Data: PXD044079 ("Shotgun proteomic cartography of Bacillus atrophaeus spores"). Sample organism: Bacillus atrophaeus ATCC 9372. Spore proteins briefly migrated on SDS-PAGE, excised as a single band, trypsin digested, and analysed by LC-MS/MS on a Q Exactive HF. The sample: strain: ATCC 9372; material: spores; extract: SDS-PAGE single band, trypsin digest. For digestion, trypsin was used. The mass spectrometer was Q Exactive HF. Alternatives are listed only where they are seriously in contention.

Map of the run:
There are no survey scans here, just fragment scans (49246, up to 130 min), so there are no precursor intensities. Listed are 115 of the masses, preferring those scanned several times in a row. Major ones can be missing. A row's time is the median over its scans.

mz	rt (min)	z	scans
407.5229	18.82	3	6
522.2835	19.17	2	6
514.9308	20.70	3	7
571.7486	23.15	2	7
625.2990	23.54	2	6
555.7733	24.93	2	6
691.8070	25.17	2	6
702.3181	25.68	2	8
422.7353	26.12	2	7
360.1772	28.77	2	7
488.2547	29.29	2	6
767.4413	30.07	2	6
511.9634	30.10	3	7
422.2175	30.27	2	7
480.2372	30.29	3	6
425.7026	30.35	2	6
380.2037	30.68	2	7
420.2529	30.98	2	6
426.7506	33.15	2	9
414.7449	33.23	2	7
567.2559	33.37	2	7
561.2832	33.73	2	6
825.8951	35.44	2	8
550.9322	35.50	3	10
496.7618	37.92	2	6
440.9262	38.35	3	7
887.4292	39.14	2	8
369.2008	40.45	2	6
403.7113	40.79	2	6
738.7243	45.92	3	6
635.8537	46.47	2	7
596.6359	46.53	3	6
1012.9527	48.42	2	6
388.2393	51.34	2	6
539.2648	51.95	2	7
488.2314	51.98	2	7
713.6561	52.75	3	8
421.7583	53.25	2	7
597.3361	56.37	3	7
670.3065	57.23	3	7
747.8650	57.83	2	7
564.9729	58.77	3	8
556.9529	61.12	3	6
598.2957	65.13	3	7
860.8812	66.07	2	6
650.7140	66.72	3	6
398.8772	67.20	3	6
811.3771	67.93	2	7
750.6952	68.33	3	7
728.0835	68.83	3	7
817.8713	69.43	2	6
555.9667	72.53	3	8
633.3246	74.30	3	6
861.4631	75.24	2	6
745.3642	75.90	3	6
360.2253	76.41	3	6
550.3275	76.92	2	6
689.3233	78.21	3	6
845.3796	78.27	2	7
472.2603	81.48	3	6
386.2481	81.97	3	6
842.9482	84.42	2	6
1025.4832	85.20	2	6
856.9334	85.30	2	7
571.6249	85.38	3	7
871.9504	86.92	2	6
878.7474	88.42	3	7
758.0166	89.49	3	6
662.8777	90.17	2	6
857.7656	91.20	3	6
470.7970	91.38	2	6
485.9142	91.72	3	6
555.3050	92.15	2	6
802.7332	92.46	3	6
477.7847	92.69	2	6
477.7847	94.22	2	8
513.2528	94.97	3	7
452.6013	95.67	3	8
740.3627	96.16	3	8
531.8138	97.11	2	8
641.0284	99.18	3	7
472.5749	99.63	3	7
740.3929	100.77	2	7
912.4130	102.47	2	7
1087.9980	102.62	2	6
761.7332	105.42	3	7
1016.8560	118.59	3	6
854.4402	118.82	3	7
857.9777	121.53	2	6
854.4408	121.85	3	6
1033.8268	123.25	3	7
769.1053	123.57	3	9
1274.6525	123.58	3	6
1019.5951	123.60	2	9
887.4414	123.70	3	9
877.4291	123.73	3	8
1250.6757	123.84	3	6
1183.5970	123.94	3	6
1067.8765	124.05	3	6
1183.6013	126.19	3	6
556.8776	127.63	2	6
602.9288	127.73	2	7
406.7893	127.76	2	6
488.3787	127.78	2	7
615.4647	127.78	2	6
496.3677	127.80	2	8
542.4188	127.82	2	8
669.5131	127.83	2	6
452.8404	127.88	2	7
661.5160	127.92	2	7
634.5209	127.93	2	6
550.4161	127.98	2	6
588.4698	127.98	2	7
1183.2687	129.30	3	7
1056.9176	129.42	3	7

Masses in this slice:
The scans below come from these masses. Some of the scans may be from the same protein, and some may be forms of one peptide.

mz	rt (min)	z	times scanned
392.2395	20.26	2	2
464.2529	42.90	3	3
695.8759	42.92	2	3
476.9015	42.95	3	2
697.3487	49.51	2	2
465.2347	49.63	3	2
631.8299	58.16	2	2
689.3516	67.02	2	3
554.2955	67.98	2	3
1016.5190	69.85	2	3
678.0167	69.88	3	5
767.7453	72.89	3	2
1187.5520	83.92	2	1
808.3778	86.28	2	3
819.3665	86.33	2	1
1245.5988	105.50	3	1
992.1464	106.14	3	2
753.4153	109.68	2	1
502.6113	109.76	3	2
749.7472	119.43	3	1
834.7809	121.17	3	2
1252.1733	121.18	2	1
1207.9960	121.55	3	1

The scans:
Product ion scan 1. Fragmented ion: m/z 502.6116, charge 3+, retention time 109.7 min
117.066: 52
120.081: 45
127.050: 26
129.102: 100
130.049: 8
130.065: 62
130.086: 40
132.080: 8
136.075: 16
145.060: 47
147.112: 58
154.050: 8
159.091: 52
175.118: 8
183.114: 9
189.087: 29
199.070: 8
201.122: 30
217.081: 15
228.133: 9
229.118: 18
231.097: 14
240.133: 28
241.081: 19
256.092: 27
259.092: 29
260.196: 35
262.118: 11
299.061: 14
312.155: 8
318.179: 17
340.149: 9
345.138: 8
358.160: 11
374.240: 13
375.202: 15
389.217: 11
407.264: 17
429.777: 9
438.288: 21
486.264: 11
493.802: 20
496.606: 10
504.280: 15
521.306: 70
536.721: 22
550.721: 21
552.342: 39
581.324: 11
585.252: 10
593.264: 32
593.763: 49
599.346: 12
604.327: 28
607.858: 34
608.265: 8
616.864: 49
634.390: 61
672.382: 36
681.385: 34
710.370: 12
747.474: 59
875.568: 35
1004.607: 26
Best match: GSEEVEKLINFLK
Confidence: secure, 99%
Identified fragments:
147.112,y1 +K
260.196,y2 +L
407.264,y3 +F
521.306,y4 +N
634.390,y5 +I
747.474,y6 +L
374.240,y6^2
875.568,y7 +K
438.288,y7^2
1004.607,y8 +E
552.342,y9^2 +V
616.864,y10^2 +E
681.385,y11^2 +E
145.060,b2 +GS
129.102,y1-18
130.086,y1-17
504.280,y4-17
429.777,y7-17^2
493.802,y8-18^2
607.858,y10-18^2
672.382,y11-18^2
127.050,b2-18
256.092,b3-18
117.066,a2
496.606,prec-18^3
189.087,SE-28 internal
199.070,SE-18 internal
201.122,EV-28 internal
217.081,SE internal
228.133,IN internal
229.118,EV internal
231.097,EE-28 internal
241.081,EE-18 internal
259.092,EE internal
262.118,NF internal
340.149,EEV-18 internal
358.160,EEV internal
375.202,INF internal
120.081,immonium F

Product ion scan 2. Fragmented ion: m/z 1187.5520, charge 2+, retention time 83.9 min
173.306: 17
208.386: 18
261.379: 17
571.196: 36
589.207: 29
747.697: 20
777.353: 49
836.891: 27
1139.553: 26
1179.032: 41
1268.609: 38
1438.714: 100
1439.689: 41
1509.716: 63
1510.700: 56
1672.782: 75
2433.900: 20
Best match: ENTEDIYAGIEYAKGSEEVEK
Confidence: probable, 90%
Identified fragments:
777.353,y7
1139.553,y10 +YAK
1268.609,y11 +E
1438.714,y13 +GI
1509.716,y14 +A
1672.782,y15 +Y
836.891,y15^2
589.207,b5
571.196,b5-18
1179.032,prec-17^2

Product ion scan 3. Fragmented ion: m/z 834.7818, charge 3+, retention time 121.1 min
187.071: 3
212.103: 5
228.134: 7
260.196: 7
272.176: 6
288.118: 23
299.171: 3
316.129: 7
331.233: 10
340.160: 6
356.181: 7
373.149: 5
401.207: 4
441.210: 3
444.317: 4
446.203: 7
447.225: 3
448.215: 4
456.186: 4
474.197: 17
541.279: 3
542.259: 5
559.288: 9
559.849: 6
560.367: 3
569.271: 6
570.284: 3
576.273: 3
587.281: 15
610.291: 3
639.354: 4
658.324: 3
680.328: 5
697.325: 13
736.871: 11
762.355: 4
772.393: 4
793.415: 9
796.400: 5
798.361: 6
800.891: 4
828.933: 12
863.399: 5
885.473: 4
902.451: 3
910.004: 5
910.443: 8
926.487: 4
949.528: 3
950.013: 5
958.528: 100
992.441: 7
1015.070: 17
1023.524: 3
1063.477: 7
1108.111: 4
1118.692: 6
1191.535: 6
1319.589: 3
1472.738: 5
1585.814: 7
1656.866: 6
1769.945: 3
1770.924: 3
Best match: TGEWLPNQTLEDIREYLIAIK
Confidence: probable, 90%
Identified fragments:
260.196,y2 +IK
331.233,y3 +A
444.317,y4 +I
1118.692,y9
559.849,y9^2
910.004,y15^2
958.528,y16^2 +P
1015.070,y17^2 +L
1108.111,y18^2 +W
288.118,b3 +TGE
474.197,b4 +W
587.281,b5 +L
949.528,y16-18^2
950.013,y16-17^2
456.186,b4-18
569.271,b5-18
446.203,a4
559.288,a5
187.071,GE internal
212.103,PN internal
316.129,EW internal
340.160,PNQ internal
373.149,GEW internal
441.210,PNQT internal
Probably co-isolated: INAVEMLMPALQQAETWQESGR/3 at m/z 834.75, with b2 228.134, b3 299.171, y4 448.215, y5 576.273, b6 658.324, y6 762.355, y7 863.399, b8 902.451, y8 992.441, y9 1063.477, y10 1191.535, y11 1319.589

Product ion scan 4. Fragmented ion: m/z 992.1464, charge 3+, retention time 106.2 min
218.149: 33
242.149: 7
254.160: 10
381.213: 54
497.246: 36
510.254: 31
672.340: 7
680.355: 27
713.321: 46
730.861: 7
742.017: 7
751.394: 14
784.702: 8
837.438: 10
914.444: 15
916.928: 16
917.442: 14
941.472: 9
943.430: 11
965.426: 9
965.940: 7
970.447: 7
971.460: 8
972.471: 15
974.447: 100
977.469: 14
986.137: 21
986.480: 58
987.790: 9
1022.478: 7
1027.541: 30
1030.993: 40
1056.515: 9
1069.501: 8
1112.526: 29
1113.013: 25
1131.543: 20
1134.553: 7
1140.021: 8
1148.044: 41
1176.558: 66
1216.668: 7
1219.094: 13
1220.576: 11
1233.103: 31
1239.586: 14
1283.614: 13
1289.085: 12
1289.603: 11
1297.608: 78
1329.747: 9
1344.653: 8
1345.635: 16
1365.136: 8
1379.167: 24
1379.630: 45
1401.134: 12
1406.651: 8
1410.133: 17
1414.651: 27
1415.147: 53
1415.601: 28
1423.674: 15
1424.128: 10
Best match: RPQDTDMVIFRENTEDIYAGIEYAK
Confidence: secure, 99%
Identified fragments:
218.149,y2 +AK
381.213,y3 +Y
510.254,y4 +E
680.355,y6 +GI
751.394,y7 +A
914.444,y8 +Y
1027.541,y9 +I
1131.543,y19^2
1239.586,y21^2 +TD
254.160,b2 +RP
497.246,b4 +QD
713.321,b6 +TD
943.430,b8 +MV
1056.515,b9 +I
916.928,b15^2
974.447,b16^2 +D
1030.993,b17^2 +I
1112.526,b18^2 +Y
1148.044,b19^2 +A
1176.558,b20^2 +G
1233.103,b21^2 +I
1297.608,b22^2 +E
1379.167,b23^2 +Y
1414.651,b24^2 +A
1401.134,y24-17^2
965.426,b16-18^2
965.940,b16-17^2
1022.478,b17-17^2
1289.085,b22-17^2
986.137,prec-18^3
986.480,prec-17^3
242.149,AGI internal
1415.147,b24^2 iso1

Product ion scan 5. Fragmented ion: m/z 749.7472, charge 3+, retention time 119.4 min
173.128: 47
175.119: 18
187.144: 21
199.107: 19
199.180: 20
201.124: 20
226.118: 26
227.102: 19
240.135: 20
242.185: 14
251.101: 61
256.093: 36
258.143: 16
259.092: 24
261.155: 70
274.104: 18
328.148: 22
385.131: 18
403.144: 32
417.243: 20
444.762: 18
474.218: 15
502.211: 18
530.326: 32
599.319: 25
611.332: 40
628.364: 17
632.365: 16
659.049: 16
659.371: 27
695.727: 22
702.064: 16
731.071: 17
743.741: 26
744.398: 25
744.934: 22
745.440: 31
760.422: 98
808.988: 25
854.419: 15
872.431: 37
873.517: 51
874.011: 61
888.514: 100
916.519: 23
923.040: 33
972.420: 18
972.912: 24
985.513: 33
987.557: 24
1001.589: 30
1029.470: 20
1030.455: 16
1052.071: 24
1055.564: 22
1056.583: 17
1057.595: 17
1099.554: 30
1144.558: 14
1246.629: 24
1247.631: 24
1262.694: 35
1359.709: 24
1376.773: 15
Compared with scan 1, this peptide measures about 741.41 Da heavier. Shifted by that mass, divided by the ion's charge: that scan's y1 to 888.514 (y8 here), y2 to 1001.589 (y9 here), y4 to 1262.694 (y11 here), y6^2 to 744.934 (y13^2 here), y7^2 to 808.988 (y14^2 here).
Best match: GSEEVEKLINFLKTELGVNK
Confidence: secure, 99%
Identified fragments:
261.155,y2 +NK
417.243,y4 +GV
530.326,y5 +L
659.371,y6 +E
760.422,y7 +T
888.514,y8 +K
444.762,y8^2
1001.589,y9 +L
1262.694,y11 +NF
744.934,y13^2 +LI
808.988,y14^2 +K
873.517,y15^2 +E
923.040,y16^2 +V
987.557,y17^2 +E
1052.071,y18^2 +E
274.104,b3 +GSE
403.144,b4 +E
502.211,b5 +V
872.431,b8 +EKL
985.513,b9 +I
1099.554,b10 +N
1246.629,b11 +F
1359.709,b12 +L
744.398,b13^2 +K
256.093,b3-18
385.131,b4-18
854.419,b8-18
474.218,a5
743.741,prec-18^3
240.135,EK-18 internal
242.185,KL internal
258.143,EK internal
259.092,EE internal
745.440,y13^2 iso1
1247.631,b11 iso1

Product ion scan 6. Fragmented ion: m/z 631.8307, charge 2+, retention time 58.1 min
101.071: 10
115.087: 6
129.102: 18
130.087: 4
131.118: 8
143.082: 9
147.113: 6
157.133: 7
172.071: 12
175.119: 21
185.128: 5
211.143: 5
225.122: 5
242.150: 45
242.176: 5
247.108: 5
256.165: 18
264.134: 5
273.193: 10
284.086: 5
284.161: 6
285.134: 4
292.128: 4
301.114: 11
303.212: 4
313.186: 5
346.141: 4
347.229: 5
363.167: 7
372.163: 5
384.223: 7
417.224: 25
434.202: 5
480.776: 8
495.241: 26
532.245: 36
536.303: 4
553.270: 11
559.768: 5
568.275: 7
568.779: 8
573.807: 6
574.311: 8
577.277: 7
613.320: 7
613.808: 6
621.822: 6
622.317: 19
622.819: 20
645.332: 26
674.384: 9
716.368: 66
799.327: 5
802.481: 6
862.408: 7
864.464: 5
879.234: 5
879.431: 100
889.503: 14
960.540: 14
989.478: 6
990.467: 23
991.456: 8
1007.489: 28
Best match: AAIQYAIDQNR
Confidence: secure, 99%
Identified fragments:
175.119,y1 +R
417.224,y3 +QN
532.245,y4 +D
645.332,y5 +I
716.368,y6 +A
879.431,y7 +Y
1007.489,y8 +Q
143.082,b2 +AA
256.165,b3 +I
384.223,b4 +Q
862.408,y7-17
989.478,y8-18
990.467,y8-17
495.241,y8-18^2
115.087,a2
622.819,prec-18^2
157.133,AI-28 internal
185.128,AI internal
242.150,IQ internal
264.134,QY-28 internal
292.128,QY internal
313.186,AIQ internal
363.167,QYA internal
101.071,immonium Q

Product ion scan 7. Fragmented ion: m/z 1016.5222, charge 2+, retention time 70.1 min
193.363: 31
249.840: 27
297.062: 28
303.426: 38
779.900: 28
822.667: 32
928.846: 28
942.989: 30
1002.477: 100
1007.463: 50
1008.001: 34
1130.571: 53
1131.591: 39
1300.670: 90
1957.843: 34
Best match: FPETSGIGIKPVSEEGTQR
Confidence: uncertain, 60%
Other contenders: something else (uncertain, 40%)
Identified fragments:
1002.477,y9
1130.571,y10 +K
1300.670,y12 +GI
942.989,y18^2
1008.001,prec-17^2

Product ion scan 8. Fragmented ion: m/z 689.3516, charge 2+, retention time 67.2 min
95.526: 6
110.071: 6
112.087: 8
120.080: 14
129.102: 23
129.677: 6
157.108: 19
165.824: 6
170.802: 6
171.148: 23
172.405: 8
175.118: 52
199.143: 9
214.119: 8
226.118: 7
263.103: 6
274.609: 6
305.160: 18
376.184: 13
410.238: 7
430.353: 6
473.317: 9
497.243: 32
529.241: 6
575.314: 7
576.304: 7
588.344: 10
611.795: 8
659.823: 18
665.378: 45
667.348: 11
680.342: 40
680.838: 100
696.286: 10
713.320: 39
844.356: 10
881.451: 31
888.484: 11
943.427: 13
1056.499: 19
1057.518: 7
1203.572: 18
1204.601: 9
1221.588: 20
Relative to scan 4, the neutral mass is about 1596.73 Da lighter. Shared peaks include that scan's b4, b6, b8 and b9.
Best match: RPQDTDMVIFR
Confidence: secure, 99%
Identified fragments:
175.118,y1 +R
665.378,y5
881.451,y7 +TD
1221.588,y10 +PQD
497.243,b4
713.320,b6 +TD
844.356,b7 +M
943.427,b8 +V
1056.499,b9 +I
1203.572,b10 +F
157.108,y1-18
305.160,y2-17
696.286,b6-17
680.342,prec-18^2
680.838,prec-17^2
226.118,PQ internal
112.087,immonium R-17
120.080,immonium F

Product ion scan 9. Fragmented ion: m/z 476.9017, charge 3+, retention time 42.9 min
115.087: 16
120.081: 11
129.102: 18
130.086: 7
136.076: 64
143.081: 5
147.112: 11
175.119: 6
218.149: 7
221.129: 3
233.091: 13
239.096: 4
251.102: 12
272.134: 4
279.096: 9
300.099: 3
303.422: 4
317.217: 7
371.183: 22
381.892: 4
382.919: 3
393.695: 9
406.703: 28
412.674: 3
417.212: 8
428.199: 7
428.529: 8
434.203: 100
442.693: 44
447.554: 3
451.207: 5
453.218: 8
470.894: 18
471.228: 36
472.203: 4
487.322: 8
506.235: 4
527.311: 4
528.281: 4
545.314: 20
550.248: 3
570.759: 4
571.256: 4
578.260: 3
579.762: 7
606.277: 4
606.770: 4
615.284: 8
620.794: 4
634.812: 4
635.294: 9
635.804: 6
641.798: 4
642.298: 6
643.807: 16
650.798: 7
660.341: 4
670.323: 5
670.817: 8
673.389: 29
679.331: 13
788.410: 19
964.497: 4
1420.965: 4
Best match: AAIQYAIDQNRK with a calcium ion in place of two protons (+37.947 Da) (unlocalised)
Confidence: outside chance, 35%
Other contenders: something else (favoured, 65%)
Identified fragments:
147.112,y1 +K
545.314,y4 +QNR
643.807,y10^2
679.331,y11^2 +A
453.218,y11^3
143.081,b2 +AA
641.798,b11^2
129.102,y1-18
130.086,y1-17
528.281,y4-17
578.260,y9-18^2
634.812,y10-18^2
635.294,y10-17^2
670.323,y11-18^2
670.817,y11-17^2
115.087,a2
470.894,prec-18^3
471.228,prec-17^3
136.076,immonium Y

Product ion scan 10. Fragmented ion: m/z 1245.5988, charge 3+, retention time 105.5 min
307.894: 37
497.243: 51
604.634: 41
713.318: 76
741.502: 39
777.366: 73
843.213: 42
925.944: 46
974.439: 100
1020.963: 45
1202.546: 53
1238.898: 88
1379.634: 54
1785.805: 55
Best match: RPQDTDMVIFRENTEDIYAGIEYAKGSEEVEK as its M+2 isotope
Confidence: uncertain, 60%
Other contenders: something else (uncertain, 40%)
Identified fragments:
777.366,y7
497.243,b4
713.318,b6 +TD
974.439,b16^2

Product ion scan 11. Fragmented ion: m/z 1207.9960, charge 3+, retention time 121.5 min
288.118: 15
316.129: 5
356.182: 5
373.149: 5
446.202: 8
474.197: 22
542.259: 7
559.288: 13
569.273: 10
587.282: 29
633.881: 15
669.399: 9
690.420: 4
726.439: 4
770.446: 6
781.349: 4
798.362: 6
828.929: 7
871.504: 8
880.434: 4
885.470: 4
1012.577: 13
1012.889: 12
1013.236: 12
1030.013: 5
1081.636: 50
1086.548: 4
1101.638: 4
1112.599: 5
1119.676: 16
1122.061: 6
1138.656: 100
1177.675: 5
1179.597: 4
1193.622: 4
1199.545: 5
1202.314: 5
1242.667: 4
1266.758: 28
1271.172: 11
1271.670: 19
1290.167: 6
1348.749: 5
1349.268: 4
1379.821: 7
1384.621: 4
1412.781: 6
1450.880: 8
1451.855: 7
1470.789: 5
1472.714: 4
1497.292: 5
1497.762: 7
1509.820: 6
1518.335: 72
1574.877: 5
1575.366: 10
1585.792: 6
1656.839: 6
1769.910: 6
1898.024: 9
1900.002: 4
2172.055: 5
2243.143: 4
Compared with scan 3, the neutral mass is about 1119.64 Da heavier. Shared peaks include scan 3's b3, b4 and b5. Shifted by that mass, divided by the ion's charge: that scan's y2 to 1379.821 (y14 here), y3 to 1450.880 (y15 here), y9^2 to 1119.676 (y21^2 here), y16^2 to 1518.335 (y28^2 here), y17^2 to 1574.877 (y29^2 here).
Best match: TGEWLPNQTLEDIREYLIAIKGPLTTPIGGGIR
Confidence: probable, 90%
Identified fragments:
669.399,y7
770.446,y8 +T
871.504,y9 +T
1081.636,y11 +PL
1138.656,y12 +G
1266.758,y13 +K
633.881,y13^2
1379.821,y14 +I
690.420,y14^2
1450.880,y15 +A
1119.676,y21^2
1348.749,y25^2
1412.781,y26^2 +Q
1518.335,y28^2 +PN
1574.877,y29^2 +L
288.118,b3 +TGE
474.197,b4 +W
587.282,b5 +L
1384.621,b12
1030.013,b17^2
2172.055,b18 +I
1086.548,b18^2
2243.143,b19 +A
1122.061,b19^2
1242.667,b21^2 +IK
1271.172,b22^2 +G
1509.820,y28-17^2
569.273,b5-18
781.349,b7-17
446.202,a4
559.288,a5
1202.314,prec-17^3
316.129,EW internal
373.149,GEW internal
1271.670,b22^2 iso1
1575.366,y29^2 iso1

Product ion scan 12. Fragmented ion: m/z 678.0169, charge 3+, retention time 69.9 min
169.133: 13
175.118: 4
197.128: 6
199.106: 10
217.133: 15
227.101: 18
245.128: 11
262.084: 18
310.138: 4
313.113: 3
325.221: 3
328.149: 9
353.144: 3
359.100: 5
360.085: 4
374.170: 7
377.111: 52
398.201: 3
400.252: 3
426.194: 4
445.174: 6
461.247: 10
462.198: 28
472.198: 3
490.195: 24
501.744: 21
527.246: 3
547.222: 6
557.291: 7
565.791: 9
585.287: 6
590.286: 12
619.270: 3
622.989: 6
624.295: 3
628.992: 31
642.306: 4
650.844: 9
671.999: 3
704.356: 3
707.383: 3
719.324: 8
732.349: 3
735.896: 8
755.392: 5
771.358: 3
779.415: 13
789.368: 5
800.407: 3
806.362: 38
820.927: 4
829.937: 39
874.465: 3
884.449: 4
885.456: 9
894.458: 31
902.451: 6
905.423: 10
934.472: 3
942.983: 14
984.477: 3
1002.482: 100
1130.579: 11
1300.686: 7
Best match: FPETSGIGIKPVSEEGTQR
Confidence: secure, 99%
Identified fragments:
175.118,y1 +R
461.247,y4 +GTQ
590.286,y5 +E
719.324,y6 +E
806.362,y7 +S
905.423,y8 +V
1002.482,y9 +P
501.744,y9^2
1130.579,y10 +K
565.791,y10^2
1300.686,y12 +GI
650.844,y12^2
707.383,y13^2 +I
735.896,y14^2 +G
779.415,y15^2 +S
829.937,y16^2 +T
894.458,y17^2 +E
942.983,y18^2 +P
628.992,y18^3
245.128,b2 +FP
374.170,b3 +E
619.270,b6 +TSG
732.349,b7 +I
789.368,b8 +G
902.451,b9 +I
984.477,y9-18
820.927,y16-18^2
885.456,y17-18^2
934.472,y18-17^2
771.358,b8-18
884.449,b9-18
217.133,a2
704.356,a7
874.465,a9
169.133,PV-28 internal
197.128,PV internal
199.106,PE-28 internal
227.101,PE internal
310.138,PET-18 internal
325.221,KPV internal
328.149,PET internal
472.198,PETSG internal
585.287,PETSGI internal

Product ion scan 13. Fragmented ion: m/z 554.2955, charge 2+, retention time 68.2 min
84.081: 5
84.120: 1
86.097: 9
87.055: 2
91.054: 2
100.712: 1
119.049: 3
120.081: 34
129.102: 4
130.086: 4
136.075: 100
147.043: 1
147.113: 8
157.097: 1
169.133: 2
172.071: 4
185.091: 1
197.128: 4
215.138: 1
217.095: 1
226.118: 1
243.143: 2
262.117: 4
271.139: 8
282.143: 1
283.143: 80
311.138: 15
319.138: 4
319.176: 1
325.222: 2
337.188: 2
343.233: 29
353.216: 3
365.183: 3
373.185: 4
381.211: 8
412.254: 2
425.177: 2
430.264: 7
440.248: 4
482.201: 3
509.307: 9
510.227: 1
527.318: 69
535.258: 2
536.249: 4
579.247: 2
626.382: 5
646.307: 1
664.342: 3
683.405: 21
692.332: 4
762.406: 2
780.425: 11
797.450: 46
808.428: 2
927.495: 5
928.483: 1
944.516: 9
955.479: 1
Best match: YFNGVPSPVK
Confidence: secure, 99%
Identified fragments:
147.113,y1 +K
343.233,y3 +PV
430.264,y4 +S
527.318,y5 +P
626.382,y6 +V
683.405,y7 +G
797.450,y8 +N
944.516,y9 +F
311.138,b2 +YF
425.177,b3 +N
482.201,b4 +G
129.102,y1-18
130.086,y1-17
325.222,y3-18
412.254,y4-18
509.307,y5-18
780.425,y8-17
927.495,y9-17
283.143,a2
157.097,GV internal
169.133,VP-28 internal
172.071,NG internal
185.091,PS internal
197.128,VP internal
262.117,FN internal
271.139,NGV internal
282.143,PSP internal
319.138,FNG internal
381.211,VPSP internal
84.081,immonium K-17
87.055,immonium N
120.081,immonium F
136.075,immonium Y

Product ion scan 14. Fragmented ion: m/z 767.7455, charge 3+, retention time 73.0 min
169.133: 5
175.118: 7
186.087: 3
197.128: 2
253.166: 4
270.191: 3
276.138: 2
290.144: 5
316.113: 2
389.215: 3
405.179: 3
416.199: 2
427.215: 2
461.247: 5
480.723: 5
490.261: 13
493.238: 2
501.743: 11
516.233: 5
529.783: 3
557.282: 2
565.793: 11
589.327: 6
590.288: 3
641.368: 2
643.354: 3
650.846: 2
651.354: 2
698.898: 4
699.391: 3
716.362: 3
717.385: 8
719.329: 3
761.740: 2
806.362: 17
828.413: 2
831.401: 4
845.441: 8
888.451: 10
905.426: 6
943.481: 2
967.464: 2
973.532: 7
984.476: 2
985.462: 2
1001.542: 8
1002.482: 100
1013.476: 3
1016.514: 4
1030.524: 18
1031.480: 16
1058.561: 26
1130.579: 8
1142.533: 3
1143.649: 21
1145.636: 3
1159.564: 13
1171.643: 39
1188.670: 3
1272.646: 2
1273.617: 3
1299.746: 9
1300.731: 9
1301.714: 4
Compared with scan 12, this peptide measures about 269.19 Da heavier. Recurring here: scan 12's y6, y7, y8, y9, y9^2, y10, y10^2 and y12^2. Moved by the same mass: that scan's b3 to 643.354 (b5 here), b6 to 888.451 (b8 here), b7 to 1001.542 (b9 here), b8 to 1058.561 (b10 here), b9 to 1171.643 (b11 here).
Best match: IRFPETSGIGIKPVSEEGTQR
Confidence: secure, 99%
Identified fragments:
175.118,y1 +R
461.247,y4 +GTQ
590.288,y5 +E
719.329,y6 +E
806.362,y7 +S
905.426,y8 +V
1002.482,y9 +P
501.743,y9^2
1130.579,y10 +K
565.793,y10^2
650.846,y12^2 +GI
1016.514,y19^2
270.191,b2 +IR
643.354,b5 +FPE
888.451,b8 +TSG
1001.542,b9 +I
1058.561,b10 +G
529.783,b10^2
1171.643,b11 +I
1299.746,b12 +K
698.898,b13^2 +P
984.476,y9-18
985.462,y9-17
493.238,y9-17^2
557.282,y10-17^2
253.166,b2-17
641.368,b12-18^2
1143.649,a11
761.740,prec-18^3
169.133,PV-28 internal
197.128,PV internal
316.113,EEG internal
651.354,y12^2 iso1
Probably co-isolated: M[+15.9949]KEPTLDEAIEGQQQVTVDR/3 at m/z 768.38, with b2 276.138, y2 290.144, y3 389.215, b3 405.179, y4 490.261, y5 589.327, b6 716.362, y6 717.385, y7 845.441, y9 1030.524, y10 1159.564, y11 1272.646

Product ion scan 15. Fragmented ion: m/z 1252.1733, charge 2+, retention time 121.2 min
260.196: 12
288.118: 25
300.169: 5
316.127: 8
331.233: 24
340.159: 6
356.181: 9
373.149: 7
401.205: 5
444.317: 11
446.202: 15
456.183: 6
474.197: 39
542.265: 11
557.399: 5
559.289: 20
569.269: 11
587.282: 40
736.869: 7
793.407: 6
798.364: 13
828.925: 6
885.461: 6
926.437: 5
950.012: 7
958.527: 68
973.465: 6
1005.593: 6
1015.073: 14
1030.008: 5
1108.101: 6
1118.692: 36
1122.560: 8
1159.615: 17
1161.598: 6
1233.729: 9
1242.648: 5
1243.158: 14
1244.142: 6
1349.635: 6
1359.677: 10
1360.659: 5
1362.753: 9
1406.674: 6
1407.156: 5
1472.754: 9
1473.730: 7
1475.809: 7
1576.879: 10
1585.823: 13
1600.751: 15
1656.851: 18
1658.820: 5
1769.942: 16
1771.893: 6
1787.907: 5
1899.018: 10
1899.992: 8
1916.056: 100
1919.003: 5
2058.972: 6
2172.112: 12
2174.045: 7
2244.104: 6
Best match: TGEWLPNQTLEDIREYLIAIK as its M+1 isotope
Confidence: secure, 99%
Identified fragments:
260.196,y2 +IK
331.233,y3 +A
444.317,y4 +I
557.399,y5 +L
1005.593,y8 +REY
1118.692,y9 +I
1233.729,y10 +D
1362.753,y11 +E
1576.879,y13 +TL
1916.056,y16 +PNQ
958.527,y16^2
1015.073,y17^2 +L
1108.101,y18^2 +W
288.118,b3 +TGE
474.197,b4 +W
587.282,b5 +L
798.364,b7 +PN
926.437,b8 +Q
973.465,b16^2
2058.972,b17 +L
1030.008,b17^2
2172.112,b18 +I
1899.018,y16-17
950.012,y16-17^2
456.183,b4-18
569.269,b5-18
1122.560,b10-18
446.202,a4
559.289,a5
1242.648,prec-18^2
1243.158,prec-17^2
300.169,WL internal
316.127,EW internal
340.159,PNQ internal
373.149,GEW internal

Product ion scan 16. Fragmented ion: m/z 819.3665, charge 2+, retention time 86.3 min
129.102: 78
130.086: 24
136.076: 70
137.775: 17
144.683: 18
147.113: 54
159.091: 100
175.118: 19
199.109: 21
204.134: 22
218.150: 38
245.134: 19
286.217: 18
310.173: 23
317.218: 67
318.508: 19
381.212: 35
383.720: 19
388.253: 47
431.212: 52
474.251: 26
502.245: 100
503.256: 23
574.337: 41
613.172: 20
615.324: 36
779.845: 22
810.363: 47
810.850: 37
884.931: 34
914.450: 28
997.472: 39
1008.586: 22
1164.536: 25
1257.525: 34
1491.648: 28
Best match: ENTEDIYAGIEYAK with a sodium ion in place of a proton (+21.982 Da) (unlocalised)
Confidence: uncertain, 40%
Other contenders: something else (uncertain, 60%)
Identified fragments:
147.113,y1 +K
218.150,y2 +A
381.212,y3 +Y
914.450,y8
1257.525,b11
129.102,y1-18
130.086,y1-17
810.363,prec-18^2
810.850,prec-17^2
136.076,immonium Y

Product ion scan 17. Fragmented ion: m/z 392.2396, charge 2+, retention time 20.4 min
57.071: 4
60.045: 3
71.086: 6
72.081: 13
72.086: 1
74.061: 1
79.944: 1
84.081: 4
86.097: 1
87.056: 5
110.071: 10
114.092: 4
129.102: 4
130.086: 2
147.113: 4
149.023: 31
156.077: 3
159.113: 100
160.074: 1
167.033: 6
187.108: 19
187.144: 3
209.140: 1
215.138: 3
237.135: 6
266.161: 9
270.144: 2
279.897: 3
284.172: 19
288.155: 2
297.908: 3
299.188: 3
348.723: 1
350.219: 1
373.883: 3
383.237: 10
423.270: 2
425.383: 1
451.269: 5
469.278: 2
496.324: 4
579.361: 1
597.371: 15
Best match: SVTLVHK
Confidence: secure, 99%
Identified fragments:
147.113,y1 +K
284.172,y2 +H
383.237,y3 +V
496.324,y4 +L
597.371,y5 +T
299.188,y5^2
348.723,y6^2 +V
187.108,b2 +SV
288.155,b3 +T
129.102,y1-18
130.086,y1-17
266.161,y2-18
579.361,y5-18
270.144,b3-18
60.045,a1
159.113,a2
187.144,TL-28 internal
209.140,VH-28 internal
215.138,TL internal
237.135,VH internal
350.219,LVH internal
451.269,TLVH internal
72.081,immonium V
74.061,immonium T
84.081,immonium K-17
86.097,immonium L/I
110.071,immonium H

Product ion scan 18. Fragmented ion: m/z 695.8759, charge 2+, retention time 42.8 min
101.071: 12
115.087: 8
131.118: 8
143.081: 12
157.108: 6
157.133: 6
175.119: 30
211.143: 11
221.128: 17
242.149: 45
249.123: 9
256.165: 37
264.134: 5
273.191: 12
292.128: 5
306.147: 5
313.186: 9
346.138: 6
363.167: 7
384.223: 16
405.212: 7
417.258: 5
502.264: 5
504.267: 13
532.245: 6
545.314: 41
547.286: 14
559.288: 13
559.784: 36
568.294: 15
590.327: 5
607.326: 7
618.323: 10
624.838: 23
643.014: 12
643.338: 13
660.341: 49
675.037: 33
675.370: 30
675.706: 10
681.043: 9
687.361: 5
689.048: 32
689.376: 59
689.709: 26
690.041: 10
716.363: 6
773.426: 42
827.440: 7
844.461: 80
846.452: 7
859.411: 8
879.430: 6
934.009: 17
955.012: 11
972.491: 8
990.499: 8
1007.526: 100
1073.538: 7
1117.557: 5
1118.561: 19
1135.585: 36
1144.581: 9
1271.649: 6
Against scan 6, the neutral mass is about 128.09 Da heavier. Shared peaks include that scan's b2, b3 and b4. Shifted by that mass: that scan's y3 to 545.314 (y4 here), y4 to 660.341 (y5 here), y5 to 773.426 (y6 here), y6 to 844.461 (y7 here), y7 to 1007.526 (y8 here).
Best match: AAIQYAIDQNRK
Confidence: secure, 99%
Identified fragments:
417.258,y3 +NRK
545.314,y4 +Q
660.341,y5 +D
773.426,y6 +I
844.461,y7 +A
1007.526,y8 +Y
504.267,y8^2
1135.585,y9 +Q
568.294,y9^2
624.838,y10^2 +I
143.081,b2 +AA
256.165,b3 +I
384.223,b4 +Q
547.286,b5 +Y
618.323,b6 +A
827.440,y7-17
990.499,y8-17
1118.561,y9-17
559.288,y9-18^2
559.784,y9-17^2
115.087,a2
590.327,a6
687.361,prec-17^2
242.149,IQ internal
264.134,QY-28 internal
292.128,QY internal
313.186,AIQ internal
363.167,QYA internal
405.212,IQY internal
101.071,immonium Q

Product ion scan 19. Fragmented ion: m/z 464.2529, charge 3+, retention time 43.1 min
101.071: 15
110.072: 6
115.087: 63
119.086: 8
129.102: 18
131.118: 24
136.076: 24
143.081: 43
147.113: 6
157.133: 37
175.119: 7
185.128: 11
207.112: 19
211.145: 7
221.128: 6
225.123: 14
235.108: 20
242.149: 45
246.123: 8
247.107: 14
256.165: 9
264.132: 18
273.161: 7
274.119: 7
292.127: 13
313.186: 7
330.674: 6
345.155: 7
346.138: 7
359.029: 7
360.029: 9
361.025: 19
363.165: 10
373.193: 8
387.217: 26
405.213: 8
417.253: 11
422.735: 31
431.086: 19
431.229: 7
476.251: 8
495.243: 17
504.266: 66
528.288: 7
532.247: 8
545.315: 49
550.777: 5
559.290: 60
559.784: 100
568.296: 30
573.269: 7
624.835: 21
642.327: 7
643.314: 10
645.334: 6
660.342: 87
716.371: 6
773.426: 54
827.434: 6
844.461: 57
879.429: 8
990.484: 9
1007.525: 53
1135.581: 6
Same neutral mass as scan 18, at another charge and at about the same time. The peaks in common include scan 18's y5, y6, y7, y8, y8^2, y9, y9^2 and y10^2.
Best match: AAIQYAIDQNRK
Confidence: secure, 99%
Identified fragments:
147.113,y1 +K
417.253,y3 +NR
545.315,y4 +Q
273.161,y4^2
660.342,y5 +D
330.674,y5^2
773.426,y6 +I
387.217,y6^2
844.461,y7 +A
422.735,y7^2
1007.525,y8 +Y
504.266,y8^2
1135.581,y9 +Q
568.296,y9^2
624.835,y10^2 +I
143.081,b2 +AA
256.165,b3 +I
129.102,y1-18
528.288,y4-17
642.327,y5-18
643.314,y5-17
827.434,y7-17
559.290,y9-18^2
559.784,y9-17^2
115.087,a2
157.133,AI-28 internal
185.128,AI internal
207.112,YA-28 internal
235.108,YA internal
242.149,IQ internal
264.132,QY-28 internal
292.127,QY internal
313.186,AIQ internal
363.165,QYA internal
405.213,IQY internal
476.251,AIQY internal
101.071,immonium Q
136.076,immonium Y

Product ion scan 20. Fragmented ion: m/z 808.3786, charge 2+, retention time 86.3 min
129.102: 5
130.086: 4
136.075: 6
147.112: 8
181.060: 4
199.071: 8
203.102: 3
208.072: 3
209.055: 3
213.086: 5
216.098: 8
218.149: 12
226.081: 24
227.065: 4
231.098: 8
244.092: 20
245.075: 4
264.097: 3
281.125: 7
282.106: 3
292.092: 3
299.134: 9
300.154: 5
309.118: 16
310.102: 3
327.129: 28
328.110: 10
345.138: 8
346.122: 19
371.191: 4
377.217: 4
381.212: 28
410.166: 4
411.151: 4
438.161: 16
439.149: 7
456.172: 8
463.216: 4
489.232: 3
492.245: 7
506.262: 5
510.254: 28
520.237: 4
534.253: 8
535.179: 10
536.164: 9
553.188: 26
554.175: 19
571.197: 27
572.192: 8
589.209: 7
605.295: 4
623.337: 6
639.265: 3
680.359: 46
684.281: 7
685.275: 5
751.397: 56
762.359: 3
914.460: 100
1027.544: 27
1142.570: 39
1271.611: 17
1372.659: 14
Against scan 2, the neutral mass is about 758.35 Da lighter. The peaks in common include scan 2's b5. Moved by the same mass: that scan's y10 to 381.212 (y3 here), y11 to 510.254 (y4 here), y13 to 680.359 (y6 here).
Best match: ENTEDIYAGIEYAK
Confidence: secure, 99%
Identified fragments:
147.112,y1 +K
218.149,y2 +A
381.212,y3 +Y
510.254,y4 +E
623.337,y5 +I
680.359,y6 +G
751.397,y7 +A
914.460,y8 +Y
1027.544,y9 +I
1142.570,y10 +D
1271.611,y11 +E
1372.659,y12 +T
244.092,b2 +EN
345.138,b3 +T
589.209,b5 +ED
129.102,y1-18
130.086,y1-17
492.245,y4-18
226.081,b2-18
227.065,b2-17
327.129,b3-18
328.110,b3-17
456.172,b4-18
571.197,b5-18
684.281,b6-18
216.098,a2
203.102,TE-28 internal
213.086,TE-18 internal
231.098,TE internal
245.075,ED internal
300.154,GIE internal
346.122,TED internal
371.191,AGIE internal
463.216,DIYA internal
136.075,immonium Y

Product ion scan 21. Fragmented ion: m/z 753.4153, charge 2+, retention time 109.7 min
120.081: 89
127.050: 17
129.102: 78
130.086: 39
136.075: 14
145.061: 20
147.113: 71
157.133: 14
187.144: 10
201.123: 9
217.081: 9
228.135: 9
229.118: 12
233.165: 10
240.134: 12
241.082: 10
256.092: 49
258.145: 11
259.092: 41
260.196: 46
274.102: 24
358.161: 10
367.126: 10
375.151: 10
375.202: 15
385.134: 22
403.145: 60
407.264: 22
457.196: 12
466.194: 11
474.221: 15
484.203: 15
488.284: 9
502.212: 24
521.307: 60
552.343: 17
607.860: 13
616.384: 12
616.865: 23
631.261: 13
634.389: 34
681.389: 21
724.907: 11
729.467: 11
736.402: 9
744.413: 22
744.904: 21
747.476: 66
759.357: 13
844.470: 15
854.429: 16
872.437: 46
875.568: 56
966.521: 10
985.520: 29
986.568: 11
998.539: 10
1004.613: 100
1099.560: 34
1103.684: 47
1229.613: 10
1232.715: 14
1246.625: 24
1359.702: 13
The same neutral mass as scan 1, at another charge and at about the same time. Recurring here: scan 1's y4, y5, y6, y7, y8, y9^2, y10^2 and y11^2.
Best match: GSEEVEKLINFLK
Confidence: secure, 99%
Identified fragments:
147.113,y1 +K
260.196,y2 +L
407.264,y3 +F
521.307,y4 +N
634.389,y5 +I
747.476,y6 +L
875.568,y7 +K
1004.613,y8 +E
1103.684,y9 +V
552.343,y9^2
1232.715,y10 +E
616.865,y10^2
681.389,y11^2 +E
724.907,y12^2 +S
145.061,b2 +GS
274.102,b3 +E
403.145,b4 +E
502.212,b5 +V
631.261,b6 +E
759.357,b7 +K
872.437,b8 +L
985.520,b9 +I
1099.560,b10 +N
1246.625,b11 +F
1359.702,b12 +L
129.102,y1-18
130.086,y1-17
607.860,y10-18^2
127.050,b2-18
256.092,b3-18
385.134,b4-18
484.203,b5-18
854.429,b8-18
1229.613,b11-17
375.151,a4
474.221,a5
744.413,prec-18^2
744.904,prec-17^2
201.123,EV-28 internal
217.081,SE internal
228.135,IN internal
229.118,EV internal
240.134,EK-18 internal
241.082,EE-18 internal
258.145,EK internal
259.092,EE internal
358.161,EEV internal
375.202,INF internal
488.284,LINF internal
120.081,immonium F

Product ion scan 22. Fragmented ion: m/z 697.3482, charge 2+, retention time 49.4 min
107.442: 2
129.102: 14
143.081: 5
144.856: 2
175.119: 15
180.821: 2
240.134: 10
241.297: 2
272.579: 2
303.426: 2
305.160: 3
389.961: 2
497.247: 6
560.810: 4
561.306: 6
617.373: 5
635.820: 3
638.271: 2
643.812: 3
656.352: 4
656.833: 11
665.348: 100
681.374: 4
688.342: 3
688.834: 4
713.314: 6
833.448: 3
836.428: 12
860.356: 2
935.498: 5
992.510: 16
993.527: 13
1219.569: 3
Relative to scan 8, this peptide measures about 15.99 Da heavier. Shared peaks include that scan's b4, b6 and y1. Moved by the same mass: scan 8's b7 to 860.356, b10 to 1219.569, y5 to 681.374.
Best match: RPQDTDM[+15.9949]VIFR
Confidence: probable, 90%
Identified fragments:
175.119,y1 +R
681.374,y5
497.247,b4
713.314,b6 +TD
860.356,b7 +M[+15.9949]
1219.569,b10 +VIF
305.160,y2-17
617.373,y5-64
833.448,y7-64
665.348,prec-64^2
688.342,prec-18^2
688.834,prec-17^2

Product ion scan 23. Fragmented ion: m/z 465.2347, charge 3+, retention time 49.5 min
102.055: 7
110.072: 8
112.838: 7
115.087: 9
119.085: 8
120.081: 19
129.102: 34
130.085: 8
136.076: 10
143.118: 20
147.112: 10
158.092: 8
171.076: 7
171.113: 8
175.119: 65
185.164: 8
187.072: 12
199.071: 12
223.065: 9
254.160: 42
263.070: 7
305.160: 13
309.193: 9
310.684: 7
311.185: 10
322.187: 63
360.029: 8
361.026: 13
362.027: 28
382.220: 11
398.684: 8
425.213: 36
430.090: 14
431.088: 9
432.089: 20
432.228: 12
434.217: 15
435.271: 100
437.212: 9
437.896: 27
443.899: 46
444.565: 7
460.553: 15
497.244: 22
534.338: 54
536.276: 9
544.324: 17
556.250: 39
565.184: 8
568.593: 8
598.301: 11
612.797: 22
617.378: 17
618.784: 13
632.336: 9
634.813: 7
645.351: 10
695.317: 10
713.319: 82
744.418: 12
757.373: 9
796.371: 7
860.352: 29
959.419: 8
The same neutral mass as scan 22, in a different charge state and at about the same time. Recurring here: that scan's b4, b6, b7 and y1.
Best match: RPQDTDM[+15.9949]VIFR
Confidence: secure, 99%
Identified fragments:
175.119,y1 +R
322.187,y2 +F
435.271,y3 +I
534.338,y4 +V
254.160,b2 +RP
382.220,b3 +Q
497.244,b4 +D
598.301,b5 +T
713.319,b6 +D
860.352,b7 +M[+15.9949]
959.419,b8 +V
158.092,y1-17
305.160,y2-17
617.378,y5-64
695.317,b6-18
443.899,prec-64^3
263.070,DM[+15.9949] internal
120.081,immonium F

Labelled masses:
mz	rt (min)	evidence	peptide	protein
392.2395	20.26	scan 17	SVTLVHK	Isocitrate dehydrogenase [NADP] (A0ABM5M049)
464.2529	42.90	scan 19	AAIQYAIDQNRK	Isocitrate dehydrogenase [NADP] (A0ABM5M049)
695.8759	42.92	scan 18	AAIQYAIDQNRK	Isocitrate dehydrogenase [NADP] (A0ABM5M049)
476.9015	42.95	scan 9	AAIQYAIDQNRK + a calcium ion in place of two protons (+37.947 Da) (site open) (only a guess)	Isocitrate dehydrogenase [NADP] (A0ABM5M049), if the peptide is right
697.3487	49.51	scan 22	RPQDTDM[+15.9949]VIFR	Isocitrate dehydrogenase [NADP] (A0ABM5M049)
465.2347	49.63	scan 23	RPQDTDM[+15.9949]VIFR	Isocitrate dehydrogenase [NADP] (A0ABM5M049)
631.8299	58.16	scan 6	AAIQYAIDQNR	Isocitrate dehydrogenase [NADP] (A0ABM5M049)
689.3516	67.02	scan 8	RPQDTDMVIFR	Isocitrate dehydrogenase [NADP] (A0ABM5M049)
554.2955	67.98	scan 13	YFNGVPSPVK	Isocitrate dehydrogenase [NADP] (A0ABM5M049)
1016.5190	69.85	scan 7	FPETSGIGIKPVSEEGTQR (uncertain)	Isocitrate dehydrogenase [NADP] (A0ABM5M049), if the peptide is right
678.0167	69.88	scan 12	FPETSGIGIKPVSEEGTQR	Isocitrate dehydrogenase [NADP] (A0ABM5M049)
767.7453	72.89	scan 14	IRFPETSGIGIKPVSEEGTQR	Isocitrate dehydrogenase [NADP] (A0ABM5M049)
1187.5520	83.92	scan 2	ENTEDIYAGIEYAKGSEEVEK	Isocitrate dehydrogenase [NADP] (A0ABM5M049)
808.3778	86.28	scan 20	ENTEDIYAGIEYAK	Isocitrate dehydrogenase [NADP] (A0ABM5M049)
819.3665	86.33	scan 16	ENTEDIYAGIEYAK, carrying a sodium ion in place of a proton (+21.982 Da) at an undetermined site (only a guess)	Isocitrate dehydrogenase [NADP] (A0ABM5M049), if the peptide is right
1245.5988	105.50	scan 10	RPQDTDMVIFRENTEDIYAGIEYAKGSEEVEK as its M+2 isotope (uncertain)	Isocitrate dehydrogenase [NADP] (A0ABM5M049), if the peptide is right
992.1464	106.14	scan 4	RPQDTDMVIFRENTEDIYAGIEYAK	Isocitrate dehydrogenase [NADP] (A0ABM5M049)
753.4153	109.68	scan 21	GSEEVEKLINFLK	Isocitrate dehydrogenase [NADP] (A0ABM5M049)
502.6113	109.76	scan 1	GSEEVEKLINFLK	Isocitrate dehydrogenase [NADP] (A0ABM5M049)
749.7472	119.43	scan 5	GSEEVEKLINFLKTELGVNK	Isocitrate dehydrogenase [NADP] (A0ABM5M049)
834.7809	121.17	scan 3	TGEWLPNQTLEDIREYLIAIK	Isocitrate dehydrogenase [NADP] (A0ABM5M049)
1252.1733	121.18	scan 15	TGEWLPNQTLEDIREYLIAIK as its M+1 isotope	Isocitrate dehydrogenase [NADP] (A0ABM5M049)
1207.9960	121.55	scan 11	TGEWLPNQTLEDIREYLIAIKGPLTTPIGGGIR	Isocitrate dehydrogenase [NADP] (A0ABM5M049)

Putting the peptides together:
- Scans 1, 2, 3, 4, 5, 6, 8, 11, 12, 13, 14, 15, 17, 18, 19, 20, 21, 22 and 23: 14 peptides of Isocitrate dehydrogenase [NADP] (BATR1942_12350, A0ABM5M049). These scans cover residues 71-103, 124-199 and 203-221 of its 423 residues. Scans 7, 9, 10 and 16 may belong here too.